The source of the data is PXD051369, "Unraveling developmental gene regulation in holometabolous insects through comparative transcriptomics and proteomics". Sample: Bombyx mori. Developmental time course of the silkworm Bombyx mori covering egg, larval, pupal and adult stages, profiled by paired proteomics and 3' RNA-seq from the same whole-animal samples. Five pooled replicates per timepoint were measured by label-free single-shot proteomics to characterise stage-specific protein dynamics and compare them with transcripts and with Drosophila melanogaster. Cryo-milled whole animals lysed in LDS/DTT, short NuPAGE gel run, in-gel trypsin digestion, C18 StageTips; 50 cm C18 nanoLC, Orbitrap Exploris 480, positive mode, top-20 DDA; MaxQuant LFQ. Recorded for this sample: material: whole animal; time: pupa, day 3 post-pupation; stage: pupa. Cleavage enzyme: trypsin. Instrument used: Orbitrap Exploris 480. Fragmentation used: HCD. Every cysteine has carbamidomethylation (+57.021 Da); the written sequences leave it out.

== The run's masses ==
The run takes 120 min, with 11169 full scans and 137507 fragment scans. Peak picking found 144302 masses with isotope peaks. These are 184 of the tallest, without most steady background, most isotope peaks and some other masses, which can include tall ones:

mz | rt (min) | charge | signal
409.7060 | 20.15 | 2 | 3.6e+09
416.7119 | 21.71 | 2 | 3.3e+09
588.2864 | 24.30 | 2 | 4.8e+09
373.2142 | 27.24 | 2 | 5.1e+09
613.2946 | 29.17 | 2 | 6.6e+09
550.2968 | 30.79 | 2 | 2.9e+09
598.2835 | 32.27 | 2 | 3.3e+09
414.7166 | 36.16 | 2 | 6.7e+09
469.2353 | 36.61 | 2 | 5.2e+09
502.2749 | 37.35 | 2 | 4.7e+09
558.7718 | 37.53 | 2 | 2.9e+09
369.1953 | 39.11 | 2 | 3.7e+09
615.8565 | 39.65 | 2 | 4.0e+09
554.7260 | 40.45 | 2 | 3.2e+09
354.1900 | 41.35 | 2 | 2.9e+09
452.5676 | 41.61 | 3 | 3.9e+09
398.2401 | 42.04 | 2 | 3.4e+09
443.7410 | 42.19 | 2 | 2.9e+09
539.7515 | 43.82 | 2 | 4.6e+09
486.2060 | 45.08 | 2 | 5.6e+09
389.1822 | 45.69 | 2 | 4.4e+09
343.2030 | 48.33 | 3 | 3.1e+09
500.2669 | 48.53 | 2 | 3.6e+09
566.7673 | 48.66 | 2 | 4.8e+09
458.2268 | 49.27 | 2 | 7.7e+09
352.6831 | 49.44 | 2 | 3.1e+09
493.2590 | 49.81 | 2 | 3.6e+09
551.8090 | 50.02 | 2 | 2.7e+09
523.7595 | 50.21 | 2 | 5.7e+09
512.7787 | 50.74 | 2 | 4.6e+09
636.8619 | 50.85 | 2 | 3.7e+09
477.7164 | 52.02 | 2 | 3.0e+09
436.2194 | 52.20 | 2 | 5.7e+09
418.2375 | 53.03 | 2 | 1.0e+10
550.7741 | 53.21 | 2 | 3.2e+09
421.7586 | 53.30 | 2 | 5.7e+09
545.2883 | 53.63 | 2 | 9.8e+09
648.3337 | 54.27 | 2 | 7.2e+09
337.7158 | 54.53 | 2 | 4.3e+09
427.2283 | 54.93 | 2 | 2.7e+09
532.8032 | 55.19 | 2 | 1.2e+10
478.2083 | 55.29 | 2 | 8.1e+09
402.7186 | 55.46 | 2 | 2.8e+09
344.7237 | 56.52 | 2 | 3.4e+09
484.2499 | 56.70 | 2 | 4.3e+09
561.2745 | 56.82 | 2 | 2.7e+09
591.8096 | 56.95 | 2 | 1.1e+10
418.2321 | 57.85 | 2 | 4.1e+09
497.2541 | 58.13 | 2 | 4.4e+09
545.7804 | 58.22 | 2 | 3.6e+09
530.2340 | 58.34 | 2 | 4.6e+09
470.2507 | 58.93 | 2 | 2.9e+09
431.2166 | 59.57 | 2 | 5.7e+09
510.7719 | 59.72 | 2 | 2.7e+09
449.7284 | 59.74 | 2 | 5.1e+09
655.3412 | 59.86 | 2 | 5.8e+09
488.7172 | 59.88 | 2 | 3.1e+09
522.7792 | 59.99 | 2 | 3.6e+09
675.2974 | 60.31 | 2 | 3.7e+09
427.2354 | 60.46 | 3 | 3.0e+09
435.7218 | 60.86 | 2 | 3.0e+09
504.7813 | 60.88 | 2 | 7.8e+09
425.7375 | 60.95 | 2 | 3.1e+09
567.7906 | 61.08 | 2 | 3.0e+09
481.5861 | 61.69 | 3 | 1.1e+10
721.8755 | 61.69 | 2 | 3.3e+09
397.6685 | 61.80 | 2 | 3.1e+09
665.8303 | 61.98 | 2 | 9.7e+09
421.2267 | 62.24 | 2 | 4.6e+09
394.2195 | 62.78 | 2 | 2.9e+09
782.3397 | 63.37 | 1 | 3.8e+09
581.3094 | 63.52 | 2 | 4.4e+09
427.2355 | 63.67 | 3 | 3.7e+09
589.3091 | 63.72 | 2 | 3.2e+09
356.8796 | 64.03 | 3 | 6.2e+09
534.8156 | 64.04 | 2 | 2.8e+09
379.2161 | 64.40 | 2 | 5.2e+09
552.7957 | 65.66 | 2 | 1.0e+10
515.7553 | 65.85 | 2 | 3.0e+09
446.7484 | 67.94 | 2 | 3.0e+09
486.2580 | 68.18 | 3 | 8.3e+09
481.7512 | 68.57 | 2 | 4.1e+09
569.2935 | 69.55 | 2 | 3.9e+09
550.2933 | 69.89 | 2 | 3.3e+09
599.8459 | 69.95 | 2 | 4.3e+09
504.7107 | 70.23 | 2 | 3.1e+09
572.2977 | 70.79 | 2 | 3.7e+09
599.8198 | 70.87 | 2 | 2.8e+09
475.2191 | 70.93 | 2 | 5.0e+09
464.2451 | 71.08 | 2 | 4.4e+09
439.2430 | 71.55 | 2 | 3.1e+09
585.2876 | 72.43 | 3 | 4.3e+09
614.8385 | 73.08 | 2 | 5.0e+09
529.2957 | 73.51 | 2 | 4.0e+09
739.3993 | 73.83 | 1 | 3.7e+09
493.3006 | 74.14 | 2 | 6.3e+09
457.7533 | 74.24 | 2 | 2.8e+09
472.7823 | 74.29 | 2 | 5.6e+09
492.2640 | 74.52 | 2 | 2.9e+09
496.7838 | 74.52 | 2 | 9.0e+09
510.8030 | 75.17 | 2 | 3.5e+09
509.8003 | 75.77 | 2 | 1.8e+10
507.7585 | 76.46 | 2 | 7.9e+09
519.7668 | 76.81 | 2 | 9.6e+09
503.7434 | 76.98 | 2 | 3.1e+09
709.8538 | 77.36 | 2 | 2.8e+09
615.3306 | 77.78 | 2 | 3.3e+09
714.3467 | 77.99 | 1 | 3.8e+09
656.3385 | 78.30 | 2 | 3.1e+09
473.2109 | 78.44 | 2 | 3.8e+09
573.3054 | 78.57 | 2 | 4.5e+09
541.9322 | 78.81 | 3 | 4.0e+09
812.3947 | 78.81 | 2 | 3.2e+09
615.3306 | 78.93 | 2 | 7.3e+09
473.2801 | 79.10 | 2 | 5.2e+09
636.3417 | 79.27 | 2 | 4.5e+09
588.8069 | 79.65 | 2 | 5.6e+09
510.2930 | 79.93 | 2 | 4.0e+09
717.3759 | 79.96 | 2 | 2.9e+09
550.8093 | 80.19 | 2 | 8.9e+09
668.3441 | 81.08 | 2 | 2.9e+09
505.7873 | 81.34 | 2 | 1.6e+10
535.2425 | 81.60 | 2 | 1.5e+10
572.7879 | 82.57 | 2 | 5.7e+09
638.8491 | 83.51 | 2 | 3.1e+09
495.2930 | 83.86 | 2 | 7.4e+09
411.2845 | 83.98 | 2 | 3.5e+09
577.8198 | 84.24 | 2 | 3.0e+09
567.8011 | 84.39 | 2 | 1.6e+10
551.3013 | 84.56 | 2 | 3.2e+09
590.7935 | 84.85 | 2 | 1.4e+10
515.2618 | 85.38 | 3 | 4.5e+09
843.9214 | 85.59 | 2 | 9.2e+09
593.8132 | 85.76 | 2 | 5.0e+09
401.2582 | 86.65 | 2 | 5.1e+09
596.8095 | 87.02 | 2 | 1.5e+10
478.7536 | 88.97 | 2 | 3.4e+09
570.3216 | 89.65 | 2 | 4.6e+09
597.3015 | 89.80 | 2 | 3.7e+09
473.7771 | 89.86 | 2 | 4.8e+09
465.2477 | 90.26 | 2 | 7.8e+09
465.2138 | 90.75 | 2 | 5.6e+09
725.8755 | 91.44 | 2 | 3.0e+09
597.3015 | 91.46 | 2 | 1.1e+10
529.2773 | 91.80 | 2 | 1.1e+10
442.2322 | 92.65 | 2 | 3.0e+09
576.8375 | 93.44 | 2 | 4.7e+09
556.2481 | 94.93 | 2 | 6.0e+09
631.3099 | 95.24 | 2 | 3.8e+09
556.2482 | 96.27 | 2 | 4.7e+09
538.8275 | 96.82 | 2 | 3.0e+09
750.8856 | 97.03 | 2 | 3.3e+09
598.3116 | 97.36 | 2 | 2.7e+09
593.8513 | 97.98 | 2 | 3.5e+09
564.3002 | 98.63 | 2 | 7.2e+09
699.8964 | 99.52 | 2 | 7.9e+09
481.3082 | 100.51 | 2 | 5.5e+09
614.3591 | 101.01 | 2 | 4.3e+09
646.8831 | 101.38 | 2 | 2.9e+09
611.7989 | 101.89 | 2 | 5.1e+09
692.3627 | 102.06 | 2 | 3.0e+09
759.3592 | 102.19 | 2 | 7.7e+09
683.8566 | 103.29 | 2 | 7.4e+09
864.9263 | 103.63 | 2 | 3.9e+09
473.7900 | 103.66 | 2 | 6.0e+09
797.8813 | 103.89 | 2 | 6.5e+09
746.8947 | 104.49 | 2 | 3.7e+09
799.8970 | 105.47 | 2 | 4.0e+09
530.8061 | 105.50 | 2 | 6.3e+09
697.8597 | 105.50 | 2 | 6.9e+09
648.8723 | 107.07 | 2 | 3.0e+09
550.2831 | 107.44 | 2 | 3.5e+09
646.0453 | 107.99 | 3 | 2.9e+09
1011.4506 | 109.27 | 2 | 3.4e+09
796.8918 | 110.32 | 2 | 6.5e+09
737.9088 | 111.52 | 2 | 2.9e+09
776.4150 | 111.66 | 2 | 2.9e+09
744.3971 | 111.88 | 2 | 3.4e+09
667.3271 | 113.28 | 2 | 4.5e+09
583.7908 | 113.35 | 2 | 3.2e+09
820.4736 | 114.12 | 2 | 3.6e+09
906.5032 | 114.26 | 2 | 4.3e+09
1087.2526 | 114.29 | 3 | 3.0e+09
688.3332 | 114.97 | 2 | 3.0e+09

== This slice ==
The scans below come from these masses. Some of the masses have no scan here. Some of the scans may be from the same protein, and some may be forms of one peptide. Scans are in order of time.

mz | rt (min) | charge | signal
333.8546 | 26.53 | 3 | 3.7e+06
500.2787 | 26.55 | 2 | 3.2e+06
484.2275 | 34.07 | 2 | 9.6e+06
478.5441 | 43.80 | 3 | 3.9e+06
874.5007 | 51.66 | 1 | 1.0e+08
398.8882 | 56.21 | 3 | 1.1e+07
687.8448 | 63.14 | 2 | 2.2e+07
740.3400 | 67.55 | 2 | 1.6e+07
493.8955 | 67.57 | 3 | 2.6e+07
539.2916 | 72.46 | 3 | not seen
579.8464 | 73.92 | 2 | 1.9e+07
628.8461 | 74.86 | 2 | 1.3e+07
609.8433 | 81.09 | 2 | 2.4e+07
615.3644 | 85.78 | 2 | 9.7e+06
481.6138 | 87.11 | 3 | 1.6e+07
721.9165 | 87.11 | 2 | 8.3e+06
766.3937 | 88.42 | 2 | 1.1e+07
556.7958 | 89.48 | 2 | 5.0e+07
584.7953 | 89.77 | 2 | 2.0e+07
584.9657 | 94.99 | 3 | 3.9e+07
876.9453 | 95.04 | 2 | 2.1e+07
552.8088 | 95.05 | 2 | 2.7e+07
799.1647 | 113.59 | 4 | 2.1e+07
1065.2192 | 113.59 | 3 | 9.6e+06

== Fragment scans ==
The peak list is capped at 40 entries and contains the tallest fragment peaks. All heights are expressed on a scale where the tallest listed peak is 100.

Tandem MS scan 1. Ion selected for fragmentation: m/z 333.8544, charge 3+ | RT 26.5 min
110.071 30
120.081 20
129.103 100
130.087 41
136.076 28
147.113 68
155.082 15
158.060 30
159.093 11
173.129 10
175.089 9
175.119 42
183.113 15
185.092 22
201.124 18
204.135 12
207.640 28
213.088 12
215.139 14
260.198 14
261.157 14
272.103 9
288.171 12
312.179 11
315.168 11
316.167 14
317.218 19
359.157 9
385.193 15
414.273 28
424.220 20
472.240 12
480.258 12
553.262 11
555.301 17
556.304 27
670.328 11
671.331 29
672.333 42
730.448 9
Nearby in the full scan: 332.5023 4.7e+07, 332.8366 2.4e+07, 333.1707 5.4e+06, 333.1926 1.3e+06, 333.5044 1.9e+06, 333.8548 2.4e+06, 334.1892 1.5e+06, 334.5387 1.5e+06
Candidates, best first:
1. IKDDNPGLK - almost certain, 99%
Source protein: HMG box domain-containing protein (A0A8R2ANY9)
Labelled peaks: y1-H2O at 129.103 | y1-NH3 at 130.087 | y1 at 147.113 | y4^2+ at 207.640 | y2 at 260.198 | y3 at 317.218 | internal-KDD at 359.157 | y4 at 414.273 | b4 at 472.240

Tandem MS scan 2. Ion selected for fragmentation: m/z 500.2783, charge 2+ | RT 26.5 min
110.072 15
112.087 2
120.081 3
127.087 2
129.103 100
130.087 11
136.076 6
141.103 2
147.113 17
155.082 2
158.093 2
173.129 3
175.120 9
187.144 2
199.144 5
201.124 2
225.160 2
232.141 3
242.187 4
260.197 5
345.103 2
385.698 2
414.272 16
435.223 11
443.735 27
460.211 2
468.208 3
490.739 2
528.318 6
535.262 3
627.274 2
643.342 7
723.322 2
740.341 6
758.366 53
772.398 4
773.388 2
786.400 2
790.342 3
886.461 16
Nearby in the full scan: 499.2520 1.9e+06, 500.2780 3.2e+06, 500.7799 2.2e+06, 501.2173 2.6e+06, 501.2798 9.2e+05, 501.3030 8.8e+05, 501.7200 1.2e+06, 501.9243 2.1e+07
Same neutral mass as scan 1, in a different charge state and at about the same time. The peaks in common include scan 1's y1, y2 and y4.
Candidates, best first:
1. IKDDNPGLK - almost certain, 99%
Source protein: HMG box domain-containing protein (A0A8R2ANY9)
Labelled peaks: internal-PG-CO at 127.087 | y1-H2O at 129.103 | y1-NH3 at 130.087 | y1 at 147.113 | internal-PG at 155.082 | b2-NH3 at 225.160 | b2 at 242.187 | y2 at 260.197 | internal-DDN at 345.103 | y4 at 414.272 | y8-NH3^2+ at 435.223 | y8^2+ at 443.735 | y5 at 528.318 | y6 at 643.342 | y7 at 758.366 | y8 at 886.461

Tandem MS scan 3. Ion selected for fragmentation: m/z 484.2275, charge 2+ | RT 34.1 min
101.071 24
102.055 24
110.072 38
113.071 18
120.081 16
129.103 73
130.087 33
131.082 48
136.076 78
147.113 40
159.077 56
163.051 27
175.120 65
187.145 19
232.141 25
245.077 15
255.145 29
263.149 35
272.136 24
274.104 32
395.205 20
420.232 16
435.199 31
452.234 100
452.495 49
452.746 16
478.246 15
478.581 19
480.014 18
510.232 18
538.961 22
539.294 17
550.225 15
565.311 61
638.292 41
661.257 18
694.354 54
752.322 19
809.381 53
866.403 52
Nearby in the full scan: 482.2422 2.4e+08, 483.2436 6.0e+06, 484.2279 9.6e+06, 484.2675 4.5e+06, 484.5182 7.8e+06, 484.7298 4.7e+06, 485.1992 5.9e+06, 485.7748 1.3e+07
Candidates, best first:
1. TGDELYNR - almost certain, 99%
Source protein: NADH dehydrogenase [ubiquinone] 1 beta subcomplex subunit 5, mitochondrial (100174851, B5A989)
Labelled peaks: Imm-E at 102.055 | a2 at 131.082 | Imm-Y at 136.076 | b2 at 159.077 | y1 at 175.120 | internal-DE at 245.077 | y2-NH3 at 272.136 | b3 at 274.104 | y3-NH3 at 435.199 | y4 at 565.311 | y5 at 694.354 | y6 at 809.381 | y7 at 866.403

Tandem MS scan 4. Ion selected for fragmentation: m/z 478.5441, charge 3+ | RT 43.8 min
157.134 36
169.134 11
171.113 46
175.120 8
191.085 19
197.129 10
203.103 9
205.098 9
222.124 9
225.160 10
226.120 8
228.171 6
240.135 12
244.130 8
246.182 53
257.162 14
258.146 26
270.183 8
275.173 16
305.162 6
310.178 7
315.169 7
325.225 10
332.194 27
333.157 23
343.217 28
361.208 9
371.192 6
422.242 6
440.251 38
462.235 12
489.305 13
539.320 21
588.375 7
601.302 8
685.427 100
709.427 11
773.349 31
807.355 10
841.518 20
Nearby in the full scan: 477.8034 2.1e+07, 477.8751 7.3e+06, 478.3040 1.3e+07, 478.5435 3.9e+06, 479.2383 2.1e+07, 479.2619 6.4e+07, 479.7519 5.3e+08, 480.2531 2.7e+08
Candidates, best first:
1. SMYDKSEWEEK via the M+2 peak - about even, 40%
2. none of these - about even, 60%
Source protein: HMG box domain-containing protein (A0A8R2ANY9), if the peptide is right
Labelled peaks: a2 at 191.085 | y3^2+ at 203.103 | y2-H2O at 258.146 | y6 at 807.355

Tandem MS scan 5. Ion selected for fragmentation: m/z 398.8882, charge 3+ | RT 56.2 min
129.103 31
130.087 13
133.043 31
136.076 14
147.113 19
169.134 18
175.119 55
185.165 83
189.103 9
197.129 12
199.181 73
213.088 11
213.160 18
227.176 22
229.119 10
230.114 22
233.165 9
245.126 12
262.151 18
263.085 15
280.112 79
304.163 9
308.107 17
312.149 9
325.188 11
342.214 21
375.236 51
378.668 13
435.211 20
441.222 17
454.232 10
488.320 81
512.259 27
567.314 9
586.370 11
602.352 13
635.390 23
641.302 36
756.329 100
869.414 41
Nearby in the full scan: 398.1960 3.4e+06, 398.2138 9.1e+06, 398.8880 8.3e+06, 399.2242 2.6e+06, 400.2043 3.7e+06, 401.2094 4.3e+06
Candidates, best first:
1. VILLDEAHER - highly likely, 95%
Source protein: RNA helicase (101746103, A0A8R2AIF8)
Labelled peaks: y1 at 175.119 | a2 at 185.165 | b2 at 213.160 | y2 at 304.163 | y5-H2O^2+ at 312.149 | y6^2+ at 378.668 | y7^2+ at 435.211 | y3 at 441.222 | y4 at 512.259 | y5 at 641.302 | y6 at 756.329 | y7 at 869.414

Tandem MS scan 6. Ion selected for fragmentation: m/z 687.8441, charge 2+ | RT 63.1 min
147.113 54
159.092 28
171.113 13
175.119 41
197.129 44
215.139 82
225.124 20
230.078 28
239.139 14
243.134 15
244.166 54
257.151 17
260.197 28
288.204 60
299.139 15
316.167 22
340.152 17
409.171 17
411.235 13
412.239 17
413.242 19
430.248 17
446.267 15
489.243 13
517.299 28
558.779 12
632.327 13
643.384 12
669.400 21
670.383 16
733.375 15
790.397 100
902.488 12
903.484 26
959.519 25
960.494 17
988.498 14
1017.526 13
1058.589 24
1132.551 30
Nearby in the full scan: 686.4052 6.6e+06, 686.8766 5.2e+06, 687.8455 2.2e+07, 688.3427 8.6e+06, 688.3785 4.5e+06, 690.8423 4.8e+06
Candidates, best first:
1. EIDNLGTDAGELK - almost certain, 99%
Source protein: RNA helicase (101746103, A0A8R2AIF8)
Labelled peaks: y1 at 147.113 | internal-LG at 171.113 | a2 at 215.139 | b2-H2O at 225.124 | internal-DN at 230.078 | b2 at 243.134 | y2 at 260.197 | b3-H2O at 340.152 | y4 at 446.267 | y5 at 517.299 | y6 at 632.327 | y7 at 733.375 | y8 at 790.397 | y9 at 903.484 | y10 at 1017.526 | y11 at 1132.551

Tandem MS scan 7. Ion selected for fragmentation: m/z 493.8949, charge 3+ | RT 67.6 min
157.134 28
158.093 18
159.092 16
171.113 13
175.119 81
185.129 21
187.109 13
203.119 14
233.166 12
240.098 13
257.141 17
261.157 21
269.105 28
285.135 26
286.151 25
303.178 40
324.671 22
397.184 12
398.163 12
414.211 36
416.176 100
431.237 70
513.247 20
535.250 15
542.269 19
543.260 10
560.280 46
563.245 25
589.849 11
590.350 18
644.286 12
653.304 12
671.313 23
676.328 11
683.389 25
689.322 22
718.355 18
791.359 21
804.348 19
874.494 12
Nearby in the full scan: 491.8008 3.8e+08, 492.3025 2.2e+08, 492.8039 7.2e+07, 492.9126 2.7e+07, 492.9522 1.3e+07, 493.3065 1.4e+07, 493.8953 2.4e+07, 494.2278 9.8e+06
Candidates, best first:
1. FMHFLDEEQQR - almost certain, 99%
Source protein: NADH dehydrogenase [ubiquinone] 1 beta subcomplex subunit 5, mitochondrial (100174851, B5A989)
Labelled peaks: y1-NH3 at 158.093 | y1 at 175.119 | internal-HF-CO at 257.141 | internal-MH at 269.105 | internal-HF at 285.135 | y2-NH3 at 286.151 | y2 at 303.178 | b3-H2O at 398.163 | y3-NH3 at 414.211 | b3 at 416.176 | y3 at 431.237 | internal-HFLD at 513.247 | a4 at 535.250 | y4-H2O at 542.269 | y4 at 560.280 | b4 at 563.245 | y5-H2O at 671.313 | b5 at 676.328 | y5 at 689.322 | b6 at 791.359 | y6 at 804.348

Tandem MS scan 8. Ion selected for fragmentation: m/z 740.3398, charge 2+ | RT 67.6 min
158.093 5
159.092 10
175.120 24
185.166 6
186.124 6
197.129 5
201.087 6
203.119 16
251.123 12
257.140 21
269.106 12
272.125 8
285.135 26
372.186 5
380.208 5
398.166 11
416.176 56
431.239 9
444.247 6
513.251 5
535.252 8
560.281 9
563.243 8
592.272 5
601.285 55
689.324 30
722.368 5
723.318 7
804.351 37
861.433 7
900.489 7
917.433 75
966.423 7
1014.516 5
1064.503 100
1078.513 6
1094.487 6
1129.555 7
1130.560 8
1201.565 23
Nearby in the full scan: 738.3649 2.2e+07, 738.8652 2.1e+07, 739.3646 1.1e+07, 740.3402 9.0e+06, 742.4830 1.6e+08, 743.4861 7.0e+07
The same neutral mass as scan 7, in a different charge state and at about the same time. Recurring here: scan 7's b3, b4, y1, y3, y4, y5 and y6.
Candidates, best first:
1. FMHFLDEEQQR - almost certain, 99%
Source protein: NADH dehydrogenase [ubiquinone] 1 beta subcomplex subunit 5, mitochondrial (100174851, B5A989)
Labelled peaks: y1-NH3 at 158.093 | y1 at 175.120 | a2 at 251.123 | internal-HF-CO at 257.140 | internal-MH at 269.106 | internal-HF at 285.135 | b3-H2O at 398.166 | b3 at 416.176 | y3 at 431.239 | internal-HFLD at 513.251 | a4 at 535.252 | y4 at 560.281 | b4 at 563.243 | y9^2+ at 601.285 | y5 at 689.324 | y6 at 804.351 | y7 at 917.433 | y8 at 1064.503 | y9 at 1201.565

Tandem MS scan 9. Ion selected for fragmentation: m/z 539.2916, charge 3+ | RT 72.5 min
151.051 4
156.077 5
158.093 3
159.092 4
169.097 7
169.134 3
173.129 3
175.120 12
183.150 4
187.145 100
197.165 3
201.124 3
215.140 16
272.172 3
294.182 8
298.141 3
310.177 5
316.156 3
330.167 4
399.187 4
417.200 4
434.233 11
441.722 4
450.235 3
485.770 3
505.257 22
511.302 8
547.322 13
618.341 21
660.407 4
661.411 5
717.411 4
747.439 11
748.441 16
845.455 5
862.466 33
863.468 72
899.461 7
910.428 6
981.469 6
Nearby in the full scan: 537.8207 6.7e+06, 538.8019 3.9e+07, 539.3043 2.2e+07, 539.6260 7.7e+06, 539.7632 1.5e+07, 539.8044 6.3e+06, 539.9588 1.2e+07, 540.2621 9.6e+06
Candidates, best first: no confident match

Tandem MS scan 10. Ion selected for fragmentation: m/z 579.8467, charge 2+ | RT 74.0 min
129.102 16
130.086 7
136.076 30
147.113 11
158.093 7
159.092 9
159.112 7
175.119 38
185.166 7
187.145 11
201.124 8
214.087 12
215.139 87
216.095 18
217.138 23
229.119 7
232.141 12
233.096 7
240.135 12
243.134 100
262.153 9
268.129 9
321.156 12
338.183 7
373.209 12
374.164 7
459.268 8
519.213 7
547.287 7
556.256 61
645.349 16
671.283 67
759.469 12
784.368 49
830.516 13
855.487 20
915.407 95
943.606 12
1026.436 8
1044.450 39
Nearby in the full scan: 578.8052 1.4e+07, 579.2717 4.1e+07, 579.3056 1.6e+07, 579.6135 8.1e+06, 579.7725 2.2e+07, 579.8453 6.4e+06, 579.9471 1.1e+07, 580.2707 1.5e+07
Candidates, best first:
1. SQLATVVLATR - more likely than not, 75%
2. none of these - less likely, 25%
Source protein: GDT1 family protein (A0A8R2R5I1), if the peptide is right
Labelled peaks: y1-NH3 at 158.093 | y1 at 175.119 | b2 at 216.095 | y7 at 759.469 | y8 at 830.516 | y9 at 943.606
Probable second peptide in the scan: IEMIDSMYR (2+), giving b2 at 243.134 | y2 at 338.183 | y4 at 556.256 | y5 at 671.283 | y6 at 784.368 | y7 at 915.407 | y8 at 1044.450

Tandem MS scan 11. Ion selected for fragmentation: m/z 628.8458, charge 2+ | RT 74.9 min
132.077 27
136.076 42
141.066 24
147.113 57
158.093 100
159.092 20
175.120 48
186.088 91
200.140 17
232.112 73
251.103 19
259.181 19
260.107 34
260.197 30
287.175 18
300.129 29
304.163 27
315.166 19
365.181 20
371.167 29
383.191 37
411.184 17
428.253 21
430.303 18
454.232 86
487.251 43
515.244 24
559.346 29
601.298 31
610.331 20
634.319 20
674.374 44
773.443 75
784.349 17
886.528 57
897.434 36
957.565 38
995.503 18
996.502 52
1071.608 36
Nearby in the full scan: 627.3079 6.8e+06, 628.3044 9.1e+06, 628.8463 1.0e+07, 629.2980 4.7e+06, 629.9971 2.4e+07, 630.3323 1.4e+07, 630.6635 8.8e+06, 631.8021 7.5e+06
Candidates, best first:
1. NANALVDEGLIK - almost certain, 99%
Source protein: Carboxylic ester hydrolase (A0A8R1WEH8)
Labelled peaks: y1 at 147.113 | a2 at 158.093 | b2 at 186.088 | y2 at 260.197 | b3 at 300.129 | b4 at 371.167 | y4 at 430.303 | y5 at 559.346 | y6 at 674.374 | y7 at 773.443 | y8 at 886.528 | y9 at 957.565 | y10 at 1071.608

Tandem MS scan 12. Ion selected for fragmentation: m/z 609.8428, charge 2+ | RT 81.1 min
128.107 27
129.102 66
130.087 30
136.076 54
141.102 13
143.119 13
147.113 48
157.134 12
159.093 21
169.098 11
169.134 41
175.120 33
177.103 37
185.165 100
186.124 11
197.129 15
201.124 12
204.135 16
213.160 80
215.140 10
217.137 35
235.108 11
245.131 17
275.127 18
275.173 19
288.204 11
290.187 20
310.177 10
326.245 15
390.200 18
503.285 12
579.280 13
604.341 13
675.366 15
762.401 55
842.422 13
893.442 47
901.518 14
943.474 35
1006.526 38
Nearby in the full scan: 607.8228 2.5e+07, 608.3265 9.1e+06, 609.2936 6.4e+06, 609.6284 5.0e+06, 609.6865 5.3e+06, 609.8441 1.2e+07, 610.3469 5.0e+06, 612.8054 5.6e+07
Candidates, best first:
1. LVIMSATLDAGK - almost certain, 99%
Source protein: RNA helicase (101746103, A0A8R2AIF8)
Labelled peaks: y1-H2O at 129.102 | y1-NH3 at 130.087 | y1 at 147.113 | a2 at 185.165 | y2-H2O at 186.124 | internal-TL-H2O at 197.129 | y2 at 204.135 | b2 at 213.160 | internal-TL at 215.140 | internal-IM-CO at 217.137 | internal-IM at 245.131 | y3 at 275.173 | b3 at 326.245 | y4 at 390.200 | y5 at 503.285 | y7 at 675.366 | y8 at 762.401 | y9 at 893.442 | y10 at 1006.526

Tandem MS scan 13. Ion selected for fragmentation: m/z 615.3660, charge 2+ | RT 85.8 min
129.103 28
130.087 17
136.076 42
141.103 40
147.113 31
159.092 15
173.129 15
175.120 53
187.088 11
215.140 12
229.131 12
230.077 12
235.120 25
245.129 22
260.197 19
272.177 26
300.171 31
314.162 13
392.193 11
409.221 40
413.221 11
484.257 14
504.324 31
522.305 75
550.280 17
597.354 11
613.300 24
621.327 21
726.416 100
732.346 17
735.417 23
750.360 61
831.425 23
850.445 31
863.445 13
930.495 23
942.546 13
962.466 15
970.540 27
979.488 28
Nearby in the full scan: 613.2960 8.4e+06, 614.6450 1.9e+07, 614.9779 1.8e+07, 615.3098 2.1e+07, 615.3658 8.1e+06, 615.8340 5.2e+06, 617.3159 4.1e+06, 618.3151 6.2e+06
Candidates, best first:
1. RIEVIDPFIK - highly likely, 90%
Source protein: RNA helicase (101746103, A0A8R2AIF8)
Labelled peaks: y1-H2O at 129.103 | y1-NH3 at 130.087 | y1 at 147.113 | y2 at 260.197 | y4 at 504.324 | b6 at 726.416 | a8 at 942.546 | b8 at 970.540
Probable second peptide in the scan: HPPFAAEIEDNVIYAR (3+), giving y1 at 175.120 | b2 at 235.120 | y3 at 409.221 | y4 at 522.305 | b5 at 550.280 | y6 at 735.417 | b7 at 750.360 | y7 at 850.445 | b8 at 863.445 | y8 at 979.488

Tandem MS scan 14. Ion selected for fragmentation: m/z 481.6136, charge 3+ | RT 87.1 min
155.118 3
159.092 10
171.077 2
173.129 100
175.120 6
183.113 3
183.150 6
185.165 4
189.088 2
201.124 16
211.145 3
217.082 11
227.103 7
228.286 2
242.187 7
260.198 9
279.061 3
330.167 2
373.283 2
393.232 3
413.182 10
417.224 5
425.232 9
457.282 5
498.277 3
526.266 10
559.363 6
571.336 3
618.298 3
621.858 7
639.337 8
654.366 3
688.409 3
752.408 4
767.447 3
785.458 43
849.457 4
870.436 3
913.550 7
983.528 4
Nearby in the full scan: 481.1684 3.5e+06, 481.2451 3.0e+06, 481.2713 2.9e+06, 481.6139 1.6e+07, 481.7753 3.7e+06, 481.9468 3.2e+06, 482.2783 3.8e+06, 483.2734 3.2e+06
Candidates, best first:
1. TVTDIKPEWLLK - almost certain, 99%
Source protein: RNA helicase (101746103, A0A8R2AIF8)
Labelled peaks: Imm-W at 159.092 | a2 at 173.129 | b2-H2O at 183.113 | internal-TD-CO at 189.088 | b2 at 201.124 | internal-TD at 217.082 | internal-PE at 227.103 | y2-H2O at 242.187 | y2 at 260.198 | internal-TDI at 330.167 | y3 at 373.283 | y6^2+ at 393.232 | internal-PEW at 413.182 | y7^2+ at 457.282 | internal-PEWL at 526.266 | y4 at 559.363 | y9^2+ at 571.336 | y10^2+ at 621.858 | y5 at 688.409 | y6-H2O at 767.447 | y6 at 785.458 | y7 at 913.550

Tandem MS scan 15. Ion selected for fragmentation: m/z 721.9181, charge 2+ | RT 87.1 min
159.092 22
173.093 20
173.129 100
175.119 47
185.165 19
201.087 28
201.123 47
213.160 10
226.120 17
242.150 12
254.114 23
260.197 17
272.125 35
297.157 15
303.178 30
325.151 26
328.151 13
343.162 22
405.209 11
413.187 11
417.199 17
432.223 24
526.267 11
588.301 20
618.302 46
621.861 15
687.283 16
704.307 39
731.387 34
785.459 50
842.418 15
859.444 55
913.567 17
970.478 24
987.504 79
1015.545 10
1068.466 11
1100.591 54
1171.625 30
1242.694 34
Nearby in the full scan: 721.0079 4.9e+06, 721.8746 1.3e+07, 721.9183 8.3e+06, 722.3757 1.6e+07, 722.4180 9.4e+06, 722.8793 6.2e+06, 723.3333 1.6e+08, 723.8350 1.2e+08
The same neutral mass as scan 14, in a different charge state and at about the same time. The peaks in common include that scan's b2, y2, y6 and y10^2+.
Candidates, best first:
1. TVTDIKPEWLLK - highly likely, 90%
Source protein: RNA helicase (101746103, A0A8R2AIF8)
Labelled peaks: Imm-W at 159.092 | a2 at 173.129 | b2 at 201.123 | y2 at 260.197 | b4 at 417.199 | internal-PEWL at 526.267 | y10^2+ at 621.861 | y6 at 785.459 | y10 at 1242.694

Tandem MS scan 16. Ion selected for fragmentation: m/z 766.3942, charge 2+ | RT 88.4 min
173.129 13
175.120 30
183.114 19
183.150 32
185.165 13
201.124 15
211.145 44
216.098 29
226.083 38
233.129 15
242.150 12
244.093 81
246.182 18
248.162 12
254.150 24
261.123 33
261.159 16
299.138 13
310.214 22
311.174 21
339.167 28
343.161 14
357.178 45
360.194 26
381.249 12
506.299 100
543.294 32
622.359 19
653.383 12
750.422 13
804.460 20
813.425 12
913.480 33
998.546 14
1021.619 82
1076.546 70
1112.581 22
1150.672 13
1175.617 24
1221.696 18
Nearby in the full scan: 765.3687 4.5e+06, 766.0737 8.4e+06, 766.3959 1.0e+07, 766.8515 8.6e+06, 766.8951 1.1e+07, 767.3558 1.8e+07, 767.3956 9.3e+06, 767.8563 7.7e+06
Candidates, best first:
1. ENLVYYQSQFLK - almost certain, 99%
Source protein: Carboxylic ester hydrolase (A0A8R1WEH8)
Labelled peaks: a2 at 216.098 | b2-H2O at 226.083 | b2 at 244.093 | b3-H2O at 339.167 | b3 at 357.178 | y5 at 622.359 | y6 at 750.422 | y7 at 913.480 | y8 at 1076.546 | y9 at 1175.617

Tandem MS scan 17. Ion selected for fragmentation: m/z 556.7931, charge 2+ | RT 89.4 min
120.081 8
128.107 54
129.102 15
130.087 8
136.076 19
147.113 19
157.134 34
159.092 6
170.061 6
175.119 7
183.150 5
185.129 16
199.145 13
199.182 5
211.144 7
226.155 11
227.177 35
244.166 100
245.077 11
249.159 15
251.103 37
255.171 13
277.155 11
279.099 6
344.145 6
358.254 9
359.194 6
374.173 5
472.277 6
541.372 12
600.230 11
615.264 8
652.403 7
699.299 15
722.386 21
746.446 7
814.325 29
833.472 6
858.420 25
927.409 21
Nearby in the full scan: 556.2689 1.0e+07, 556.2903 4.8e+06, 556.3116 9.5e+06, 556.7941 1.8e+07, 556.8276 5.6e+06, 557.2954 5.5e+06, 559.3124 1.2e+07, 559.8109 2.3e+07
Candidates, best first:
1. DYSQTTRIK via the M+1 peak - less likely, 30%
2. DYSPEFLIK via the M+1 peak - less likely, 30%
3. none of these - about even, 40%
Labelled peaks (first sequence): y1-H2O at 129.102 | y1-NH3 at 130.087 | Imm-Y at 136.076 | y1 at 147.113 | a2 at 251.103 | b2 at 279.099 | y6 at 746.446 | y7 at 833.472

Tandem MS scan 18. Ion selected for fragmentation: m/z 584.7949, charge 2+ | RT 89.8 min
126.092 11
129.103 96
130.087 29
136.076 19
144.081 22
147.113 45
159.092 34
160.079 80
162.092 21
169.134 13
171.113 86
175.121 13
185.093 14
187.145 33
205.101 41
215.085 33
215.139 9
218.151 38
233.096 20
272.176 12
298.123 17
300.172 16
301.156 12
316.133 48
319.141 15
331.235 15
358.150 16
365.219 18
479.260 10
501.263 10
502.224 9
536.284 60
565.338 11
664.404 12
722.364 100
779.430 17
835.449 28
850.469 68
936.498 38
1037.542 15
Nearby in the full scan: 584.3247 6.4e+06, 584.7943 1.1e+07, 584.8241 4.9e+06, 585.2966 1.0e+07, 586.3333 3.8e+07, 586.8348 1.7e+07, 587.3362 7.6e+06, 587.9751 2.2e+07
Candidates, best first:
1. MTTLWGNFAK - almost certain, 99%
Source protein: Carboxylic ester hydrolase (A0A8R1WEH8)
Labelled peaks: y1-H2O at 129.103 | y1-NH3 at 130.087 | y1 at 147.113 | Imm-W at 159.092 | internal-TL-CO at 187.145 | a2 at 205.101 | b2-H2O at 215.085 | internal-TL at 215.139 | y2 at 218.151 | b2 at 233.096 | internal-LW-CO at 272.176 | internal-LW at 300.172 | b3-H2O at 316.133 | internal-GNF at 319.141 | internal-WGN at 358.150 | y3 at 365.219 | y4 at 479.260 | y5 at 536.284 | y6 at 722.364 | y7 at 835.449 | y8 at 936.498 | y9 at 1037.542

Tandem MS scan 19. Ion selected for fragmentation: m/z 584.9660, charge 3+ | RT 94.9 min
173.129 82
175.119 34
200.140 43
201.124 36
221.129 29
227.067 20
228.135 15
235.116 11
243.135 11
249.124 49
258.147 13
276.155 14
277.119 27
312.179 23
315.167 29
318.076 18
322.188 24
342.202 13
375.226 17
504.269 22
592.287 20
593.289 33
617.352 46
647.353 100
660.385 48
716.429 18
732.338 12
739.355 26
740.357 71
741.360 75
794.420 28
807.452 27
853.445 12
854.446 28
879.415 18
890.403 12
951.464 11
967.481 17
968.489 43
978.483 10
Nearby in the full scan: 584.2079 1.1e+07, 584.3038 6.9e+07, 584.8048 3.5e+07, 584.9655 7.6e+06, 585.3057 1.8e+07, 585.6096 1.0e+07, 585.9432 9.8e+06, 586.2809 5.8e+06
Candidates, best first:
1. NPPHSIEDFVIEVEK - highly likely, 90%
Source protein: Salivary secreted ribonuclease (732881, Q1HQB1)
Labelled peaks: y2-H2O at 258.147 | y2 at 276.155 | y3 at 375.226 | y4 at 504.269 | y5 at 617.352 | y6 at 716.429 | b8 at 890.403

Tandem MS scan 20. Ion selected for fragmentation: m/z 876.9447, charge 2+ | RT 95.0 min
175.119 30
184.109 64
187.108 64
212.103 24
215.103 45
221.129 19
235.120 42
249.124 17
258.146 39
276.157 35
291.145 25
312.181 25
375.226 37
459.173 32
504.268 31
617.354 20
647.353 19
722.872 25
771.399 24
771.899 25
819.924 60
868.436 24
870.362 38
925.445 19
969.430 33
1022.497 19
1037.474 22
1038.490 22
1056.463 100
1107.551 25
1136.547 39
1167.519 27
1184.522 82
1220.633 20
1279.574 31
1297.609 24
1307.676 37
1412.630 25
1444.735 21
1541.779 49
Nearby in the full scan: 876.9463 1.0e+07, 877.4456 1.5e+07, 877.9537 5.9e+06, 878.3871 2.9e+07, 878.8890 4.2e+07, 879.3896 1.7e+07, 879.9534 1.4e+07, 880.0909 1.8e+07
Same neutral mass as scan 19, at another charge and at about the same time. Shared peaks include scan 19's y2, y3, y4 and y5.
Candidates, best first:
1. NPPHSIEDFVIEVEK - almost certain, 99%
Source protein: Salivary secreted ribonuclease (732881, Q1HQB1)
Labelled peaks: a2 at 184.109 | b2 at 212.103 | internal-PH at 235.120 | y2-H2O at 258.146 | y2 at 276.157 | b3-H2O at 291.145 | y3 at 375.226 | y4 at 504.268 | y5 at 617.354 | y12^2+ at 722.872 | y13^2+ at 771.399 | y13^2+ 13C at 771.899 | y14^2+ at 819.924 | parent-NH3^2+ at 868.436 | b9 at 1037.474 | y9 at 1107.551 | b10 at 1136.547 | y11 at 1307.676 | y12 at 1444.735 | y13 at 1541.779

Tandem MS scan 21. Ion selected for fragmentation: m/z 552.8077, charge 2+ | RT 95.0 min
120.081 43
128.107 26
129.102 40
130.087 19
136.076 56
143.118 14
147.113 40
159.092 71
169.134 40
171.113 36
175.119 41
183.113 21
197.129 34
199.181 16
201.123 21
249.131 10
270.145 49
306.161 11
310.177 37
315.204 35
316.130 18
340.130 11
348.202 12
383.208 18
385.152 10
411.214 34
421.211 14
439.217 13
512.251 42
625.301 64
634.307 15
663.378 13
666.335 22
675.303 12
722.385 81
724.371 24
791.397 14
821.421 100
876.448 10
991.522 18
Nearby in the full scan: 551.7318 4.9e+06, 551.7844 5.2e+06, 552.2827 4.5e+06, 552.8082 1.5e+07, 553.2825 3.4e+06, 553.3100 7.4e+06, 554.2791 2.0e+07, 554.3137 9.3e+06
Candidates, best first:
1. LGLPVWEYK - almost certain, 99%
Source protein: RNA helicase (101746103, A0A8R2AIF8)
Labelled peaks: y1-H2O at 129.102 | y1-NH3 at 130.087 | Imm-Y at 136.076 | a2 at 143.118 | y1 at 147.113 | Imm-W at 159.092 | internal-PV-CO at 169.134 | b2 at 171.113 | internal-PV at 197.129 | y2 at 310.177 | internal-WE at 316.130 | internal-PVW at 383.208 | y6^2+ at 411.214 | y3-H2O at 421.211 | y3 at 439.217 | internal-PVWE at 512.251 | y4 at 625.301 | y5 at 724.371 | y6 at 821.421 | y8 at 991.522

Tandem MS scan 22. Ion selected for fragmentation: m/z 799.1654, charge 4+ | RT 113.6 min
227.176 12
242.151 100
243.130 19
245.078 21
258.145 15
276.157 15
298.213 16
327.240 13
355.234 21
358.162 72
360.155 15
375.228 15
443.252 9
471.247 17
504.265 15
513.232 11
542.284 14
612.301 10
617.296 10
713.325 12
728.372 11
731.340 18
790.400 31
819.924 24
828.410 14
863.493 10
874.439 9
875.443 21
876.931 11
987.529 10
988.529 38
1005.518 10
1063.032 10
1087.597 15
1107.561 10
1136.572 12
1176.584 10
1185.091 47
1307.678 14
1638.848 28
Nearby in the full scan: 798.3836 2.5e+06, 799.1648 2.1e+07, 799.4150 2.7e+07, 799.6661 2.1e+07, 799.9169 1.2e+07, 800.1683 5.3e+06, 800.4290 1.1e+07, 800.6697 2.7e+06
Relative to scan 19, this peptide measures about 1440.76 Da heavier. Shared peaks include scan 19's y2, y3 and y4.
Candidates, best first:
1. AVALLEDLPFDEKNPPHSIEDFVIEVEK - almost certain, 99%
Source protein: Salivary secreted ribonuclease (732881, Q1HQB1)
Labelled peaks: internal-LL at 227.176 | b3 at 242.151 | internal-ED at 245.078 | y2-H2O at 258.145 | y2 at 276.157 | internal-ALL at 298.213 | a4 at 327.240 | b4 at 355.234 | internal-LED at 358.162 | internal-PFD at 360.155 | y3 at 375.228 | internal-LLED at 471.247 | y4 at 504.265 | internal-PFDEK at 617.296 | internal-PFDEKN at 731.340 | y20^3+ at 790.400 | y14^2+ at 819.924 | y7 at 863.493 | y17^2+ at 1005.518 | y18^2+ at 1063.032 | y9 at 1107.561 | y19^2+ at 1136.572 | y20-NH3^2+ at 1176.584 | y20^2+ at 1185.091 | y11 at 1307.678 | y14 at 1638.848
Probable second peptide in the scan: YDNDVLFYIYNR (2+), giving y5 at 728.372 | y6 at 875.443 | y7 at 988.529 | y8 at 1087.597

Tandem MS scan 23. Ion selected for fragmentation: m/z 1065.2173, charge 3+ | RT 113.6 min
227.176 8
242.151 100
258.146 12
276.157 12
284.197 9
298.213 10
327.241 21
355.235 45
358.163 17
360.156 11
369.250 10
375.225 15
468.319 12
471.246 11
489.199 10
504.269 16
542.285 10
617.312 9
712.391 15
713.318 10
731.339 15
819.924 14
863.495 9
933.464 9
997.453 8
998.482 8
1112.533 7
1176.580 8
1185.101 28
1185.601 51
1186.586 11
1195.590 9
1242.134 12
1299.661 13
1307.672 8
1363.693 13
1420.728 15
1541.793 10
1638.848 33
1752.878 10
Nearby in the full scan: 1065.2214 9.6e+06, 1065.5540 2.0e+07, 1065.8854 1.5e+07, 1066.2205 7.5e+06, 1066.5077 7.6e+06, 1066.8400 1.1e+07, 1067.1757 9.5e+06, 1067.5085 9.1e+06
The same neutral mass as scan 22, at another charge and at about the same time. Shared peaks include scan 22's y2, y3, y4, y7, y11, y14, y14^2+ and y20^2+.
Candidates, best first:
1. AVALLEDLPFDEKNPPHSIEDFVIEVEK - highly likely, 90%
Source protein: Salivary secreted ribonuclease (732881, Q1HQB1)
Labelled peaks: internal-LL at 227.176 | b3 at 242.151 | y2-H2O at 258.146 | y2 at 276.157 | internal-VAL at 284.197 | internal-ALL at 298.213 | a4 at 327.241 | b4 at 355.235 | internal-LED at 358.163 | internal-PFD at 360.156 | y3 at 375.225 | b5 at 468.319 | internal-LLED at 471.246 | internal-PFDE at 489.199 | y4 at 504.269 | b7 at 712.391 | internal-PFDEKN at 731.339 | y14^2+ at 819.924 | y7 at 863.495 | y20-NH3^2+ at 1176.580 | y20^2+ at 1185.101 | y20^2+ 13C at 1185.601 | y11 at 1307.672 | y13 at 1541.793 | y14 at 1638.848 | y15 at 1752.878

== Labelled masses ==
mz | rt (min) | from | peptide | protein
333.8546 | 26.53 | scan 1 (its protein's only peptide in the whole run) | IKDDNPGLK | HMG box domain-containing protein (A0A8R2ANY9) (rests on one peptide)
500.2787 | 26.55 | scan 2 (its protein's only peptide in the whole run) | IKDDNPGLK | HMG box domain-containing protein (A0A8R2ANY9) (rests on one peptide)
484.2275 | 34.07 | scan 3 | TGDELYNR | NADH dehydrogenase [ubiquinone] 1 beta subcomplex subunit 5, mitochondrial (B5A989)
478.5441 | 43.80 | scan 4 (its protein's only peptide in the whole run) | SMYDKSEWEEK via the M+2 peak (only a guess) | HMG box domain-containing protein (A0A8R2ANY9), if the peptide is right (rests on one peptide)
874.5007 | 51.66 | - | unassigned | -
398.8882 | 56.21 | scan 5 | VILLDEAHER | RNA helicase (A0A8R2AIF8)
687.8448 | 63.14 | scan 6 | EIDNLGTDAGELK | RNA helicase (A0A8R2AIF8)
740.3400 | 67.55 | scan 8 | FMHFLDEEQQR | NADH dehydrogenase [ubiquinone] 1 beta subcomplex subunit 5, mitochondrial (B5A989)
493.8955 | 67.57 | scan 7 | FMHFLDEEQQR | NADH dehydrogenase [ubiquinone] 1 beta subcomplex subunit 5, mitochondrial (B5A989)
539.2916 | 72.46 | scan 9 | unassigned | -
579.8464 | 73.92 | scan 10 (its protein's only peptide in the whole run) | SQLATVVLATR (uncertain) | GDT1 family protein (A0A8R2R5I1), if the peptide is right (rests on one peptide)
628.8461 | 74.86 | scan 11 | NANALVDEGLIK | Carboxylic ester hydrolase (A0A8R1WEH8)
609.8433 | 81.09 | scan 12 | LVIMSATLDAGK | RNA helicase (A0A8R2AIF8)
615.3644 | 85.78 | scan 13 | RIEVIDPFIK | RNA helicase (A0A8R2AIF8)
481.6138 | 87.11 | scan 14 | TVTDIKPEWLLK | RNA helicase (A0A8R2AIF8)
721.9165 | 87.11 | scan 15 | TVTDIKPEWLLK | RNA helicase (A0A8R2AIF8)
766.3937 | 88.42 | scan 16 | ENLVYYQSQFLK | Carboxylic ester hydrolase (A0A8R1WEH8)
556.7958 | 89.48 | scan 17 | DYSQTTRIK via the M+1 peak (only a guess) | -
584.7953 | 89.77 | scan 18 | MTTLWGNFAK | Carboxylic ester hydrolase (A0A8R1WEH8)
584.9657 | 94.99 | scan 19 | NPPHSIEDFVIEVEK | Salivary secreted ribonuclease (Q1HQB1)
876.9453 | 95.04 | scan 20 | NPPHSIEDFVIEVEK | Salivary secreted ribonuclease (Q1HQB1)
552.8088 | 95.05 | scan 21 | LGLPVWEYK | RNA helicase (A0A8R2AIF8)
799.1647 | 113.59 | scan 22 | AVALLEDLPFDEKNPPHSIEDFVIEVEK | Salivary secreted ribonuclease (Q1HQB1)
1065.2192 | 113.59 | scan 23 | AVALLEDLPFDEKNPPHSIEDFVIEVEK | Salivary secreted ribonuclease (Q1HQB1)

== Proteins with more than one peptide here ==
- Scans 3, 7 and 8: 2 peptides of NADH dehydrogenase [ubiquinone] 1 beta subcomplex subunit 5, mitochondrial (100174851, B5A989). These scans cover residues 127-137 and 176-183 of its 190 residues.
- Scans 5, 6, 12, 13, 14, 15 and 21: 6 peptides of RNA helicase (101746103, A0A8R2AIF8). These scans cover residues 5-14, 71-79, 193-202, 225-236, 309-321 and 686-697 of its 733 residues.
- Scans 11, 16 and 18: 3 peptides of Carboxylic ester hydrolase (A0A8R1WEH8). These scans cover residues 276-287, 328-339 and 457-466 of its 532 residues.
- Scans 19, 20, 22 and 23: 2 peptides of Salivary secreted ribonuclease (732881, Q1HQB1). These scans cover residues 36-63 of its 100 residues.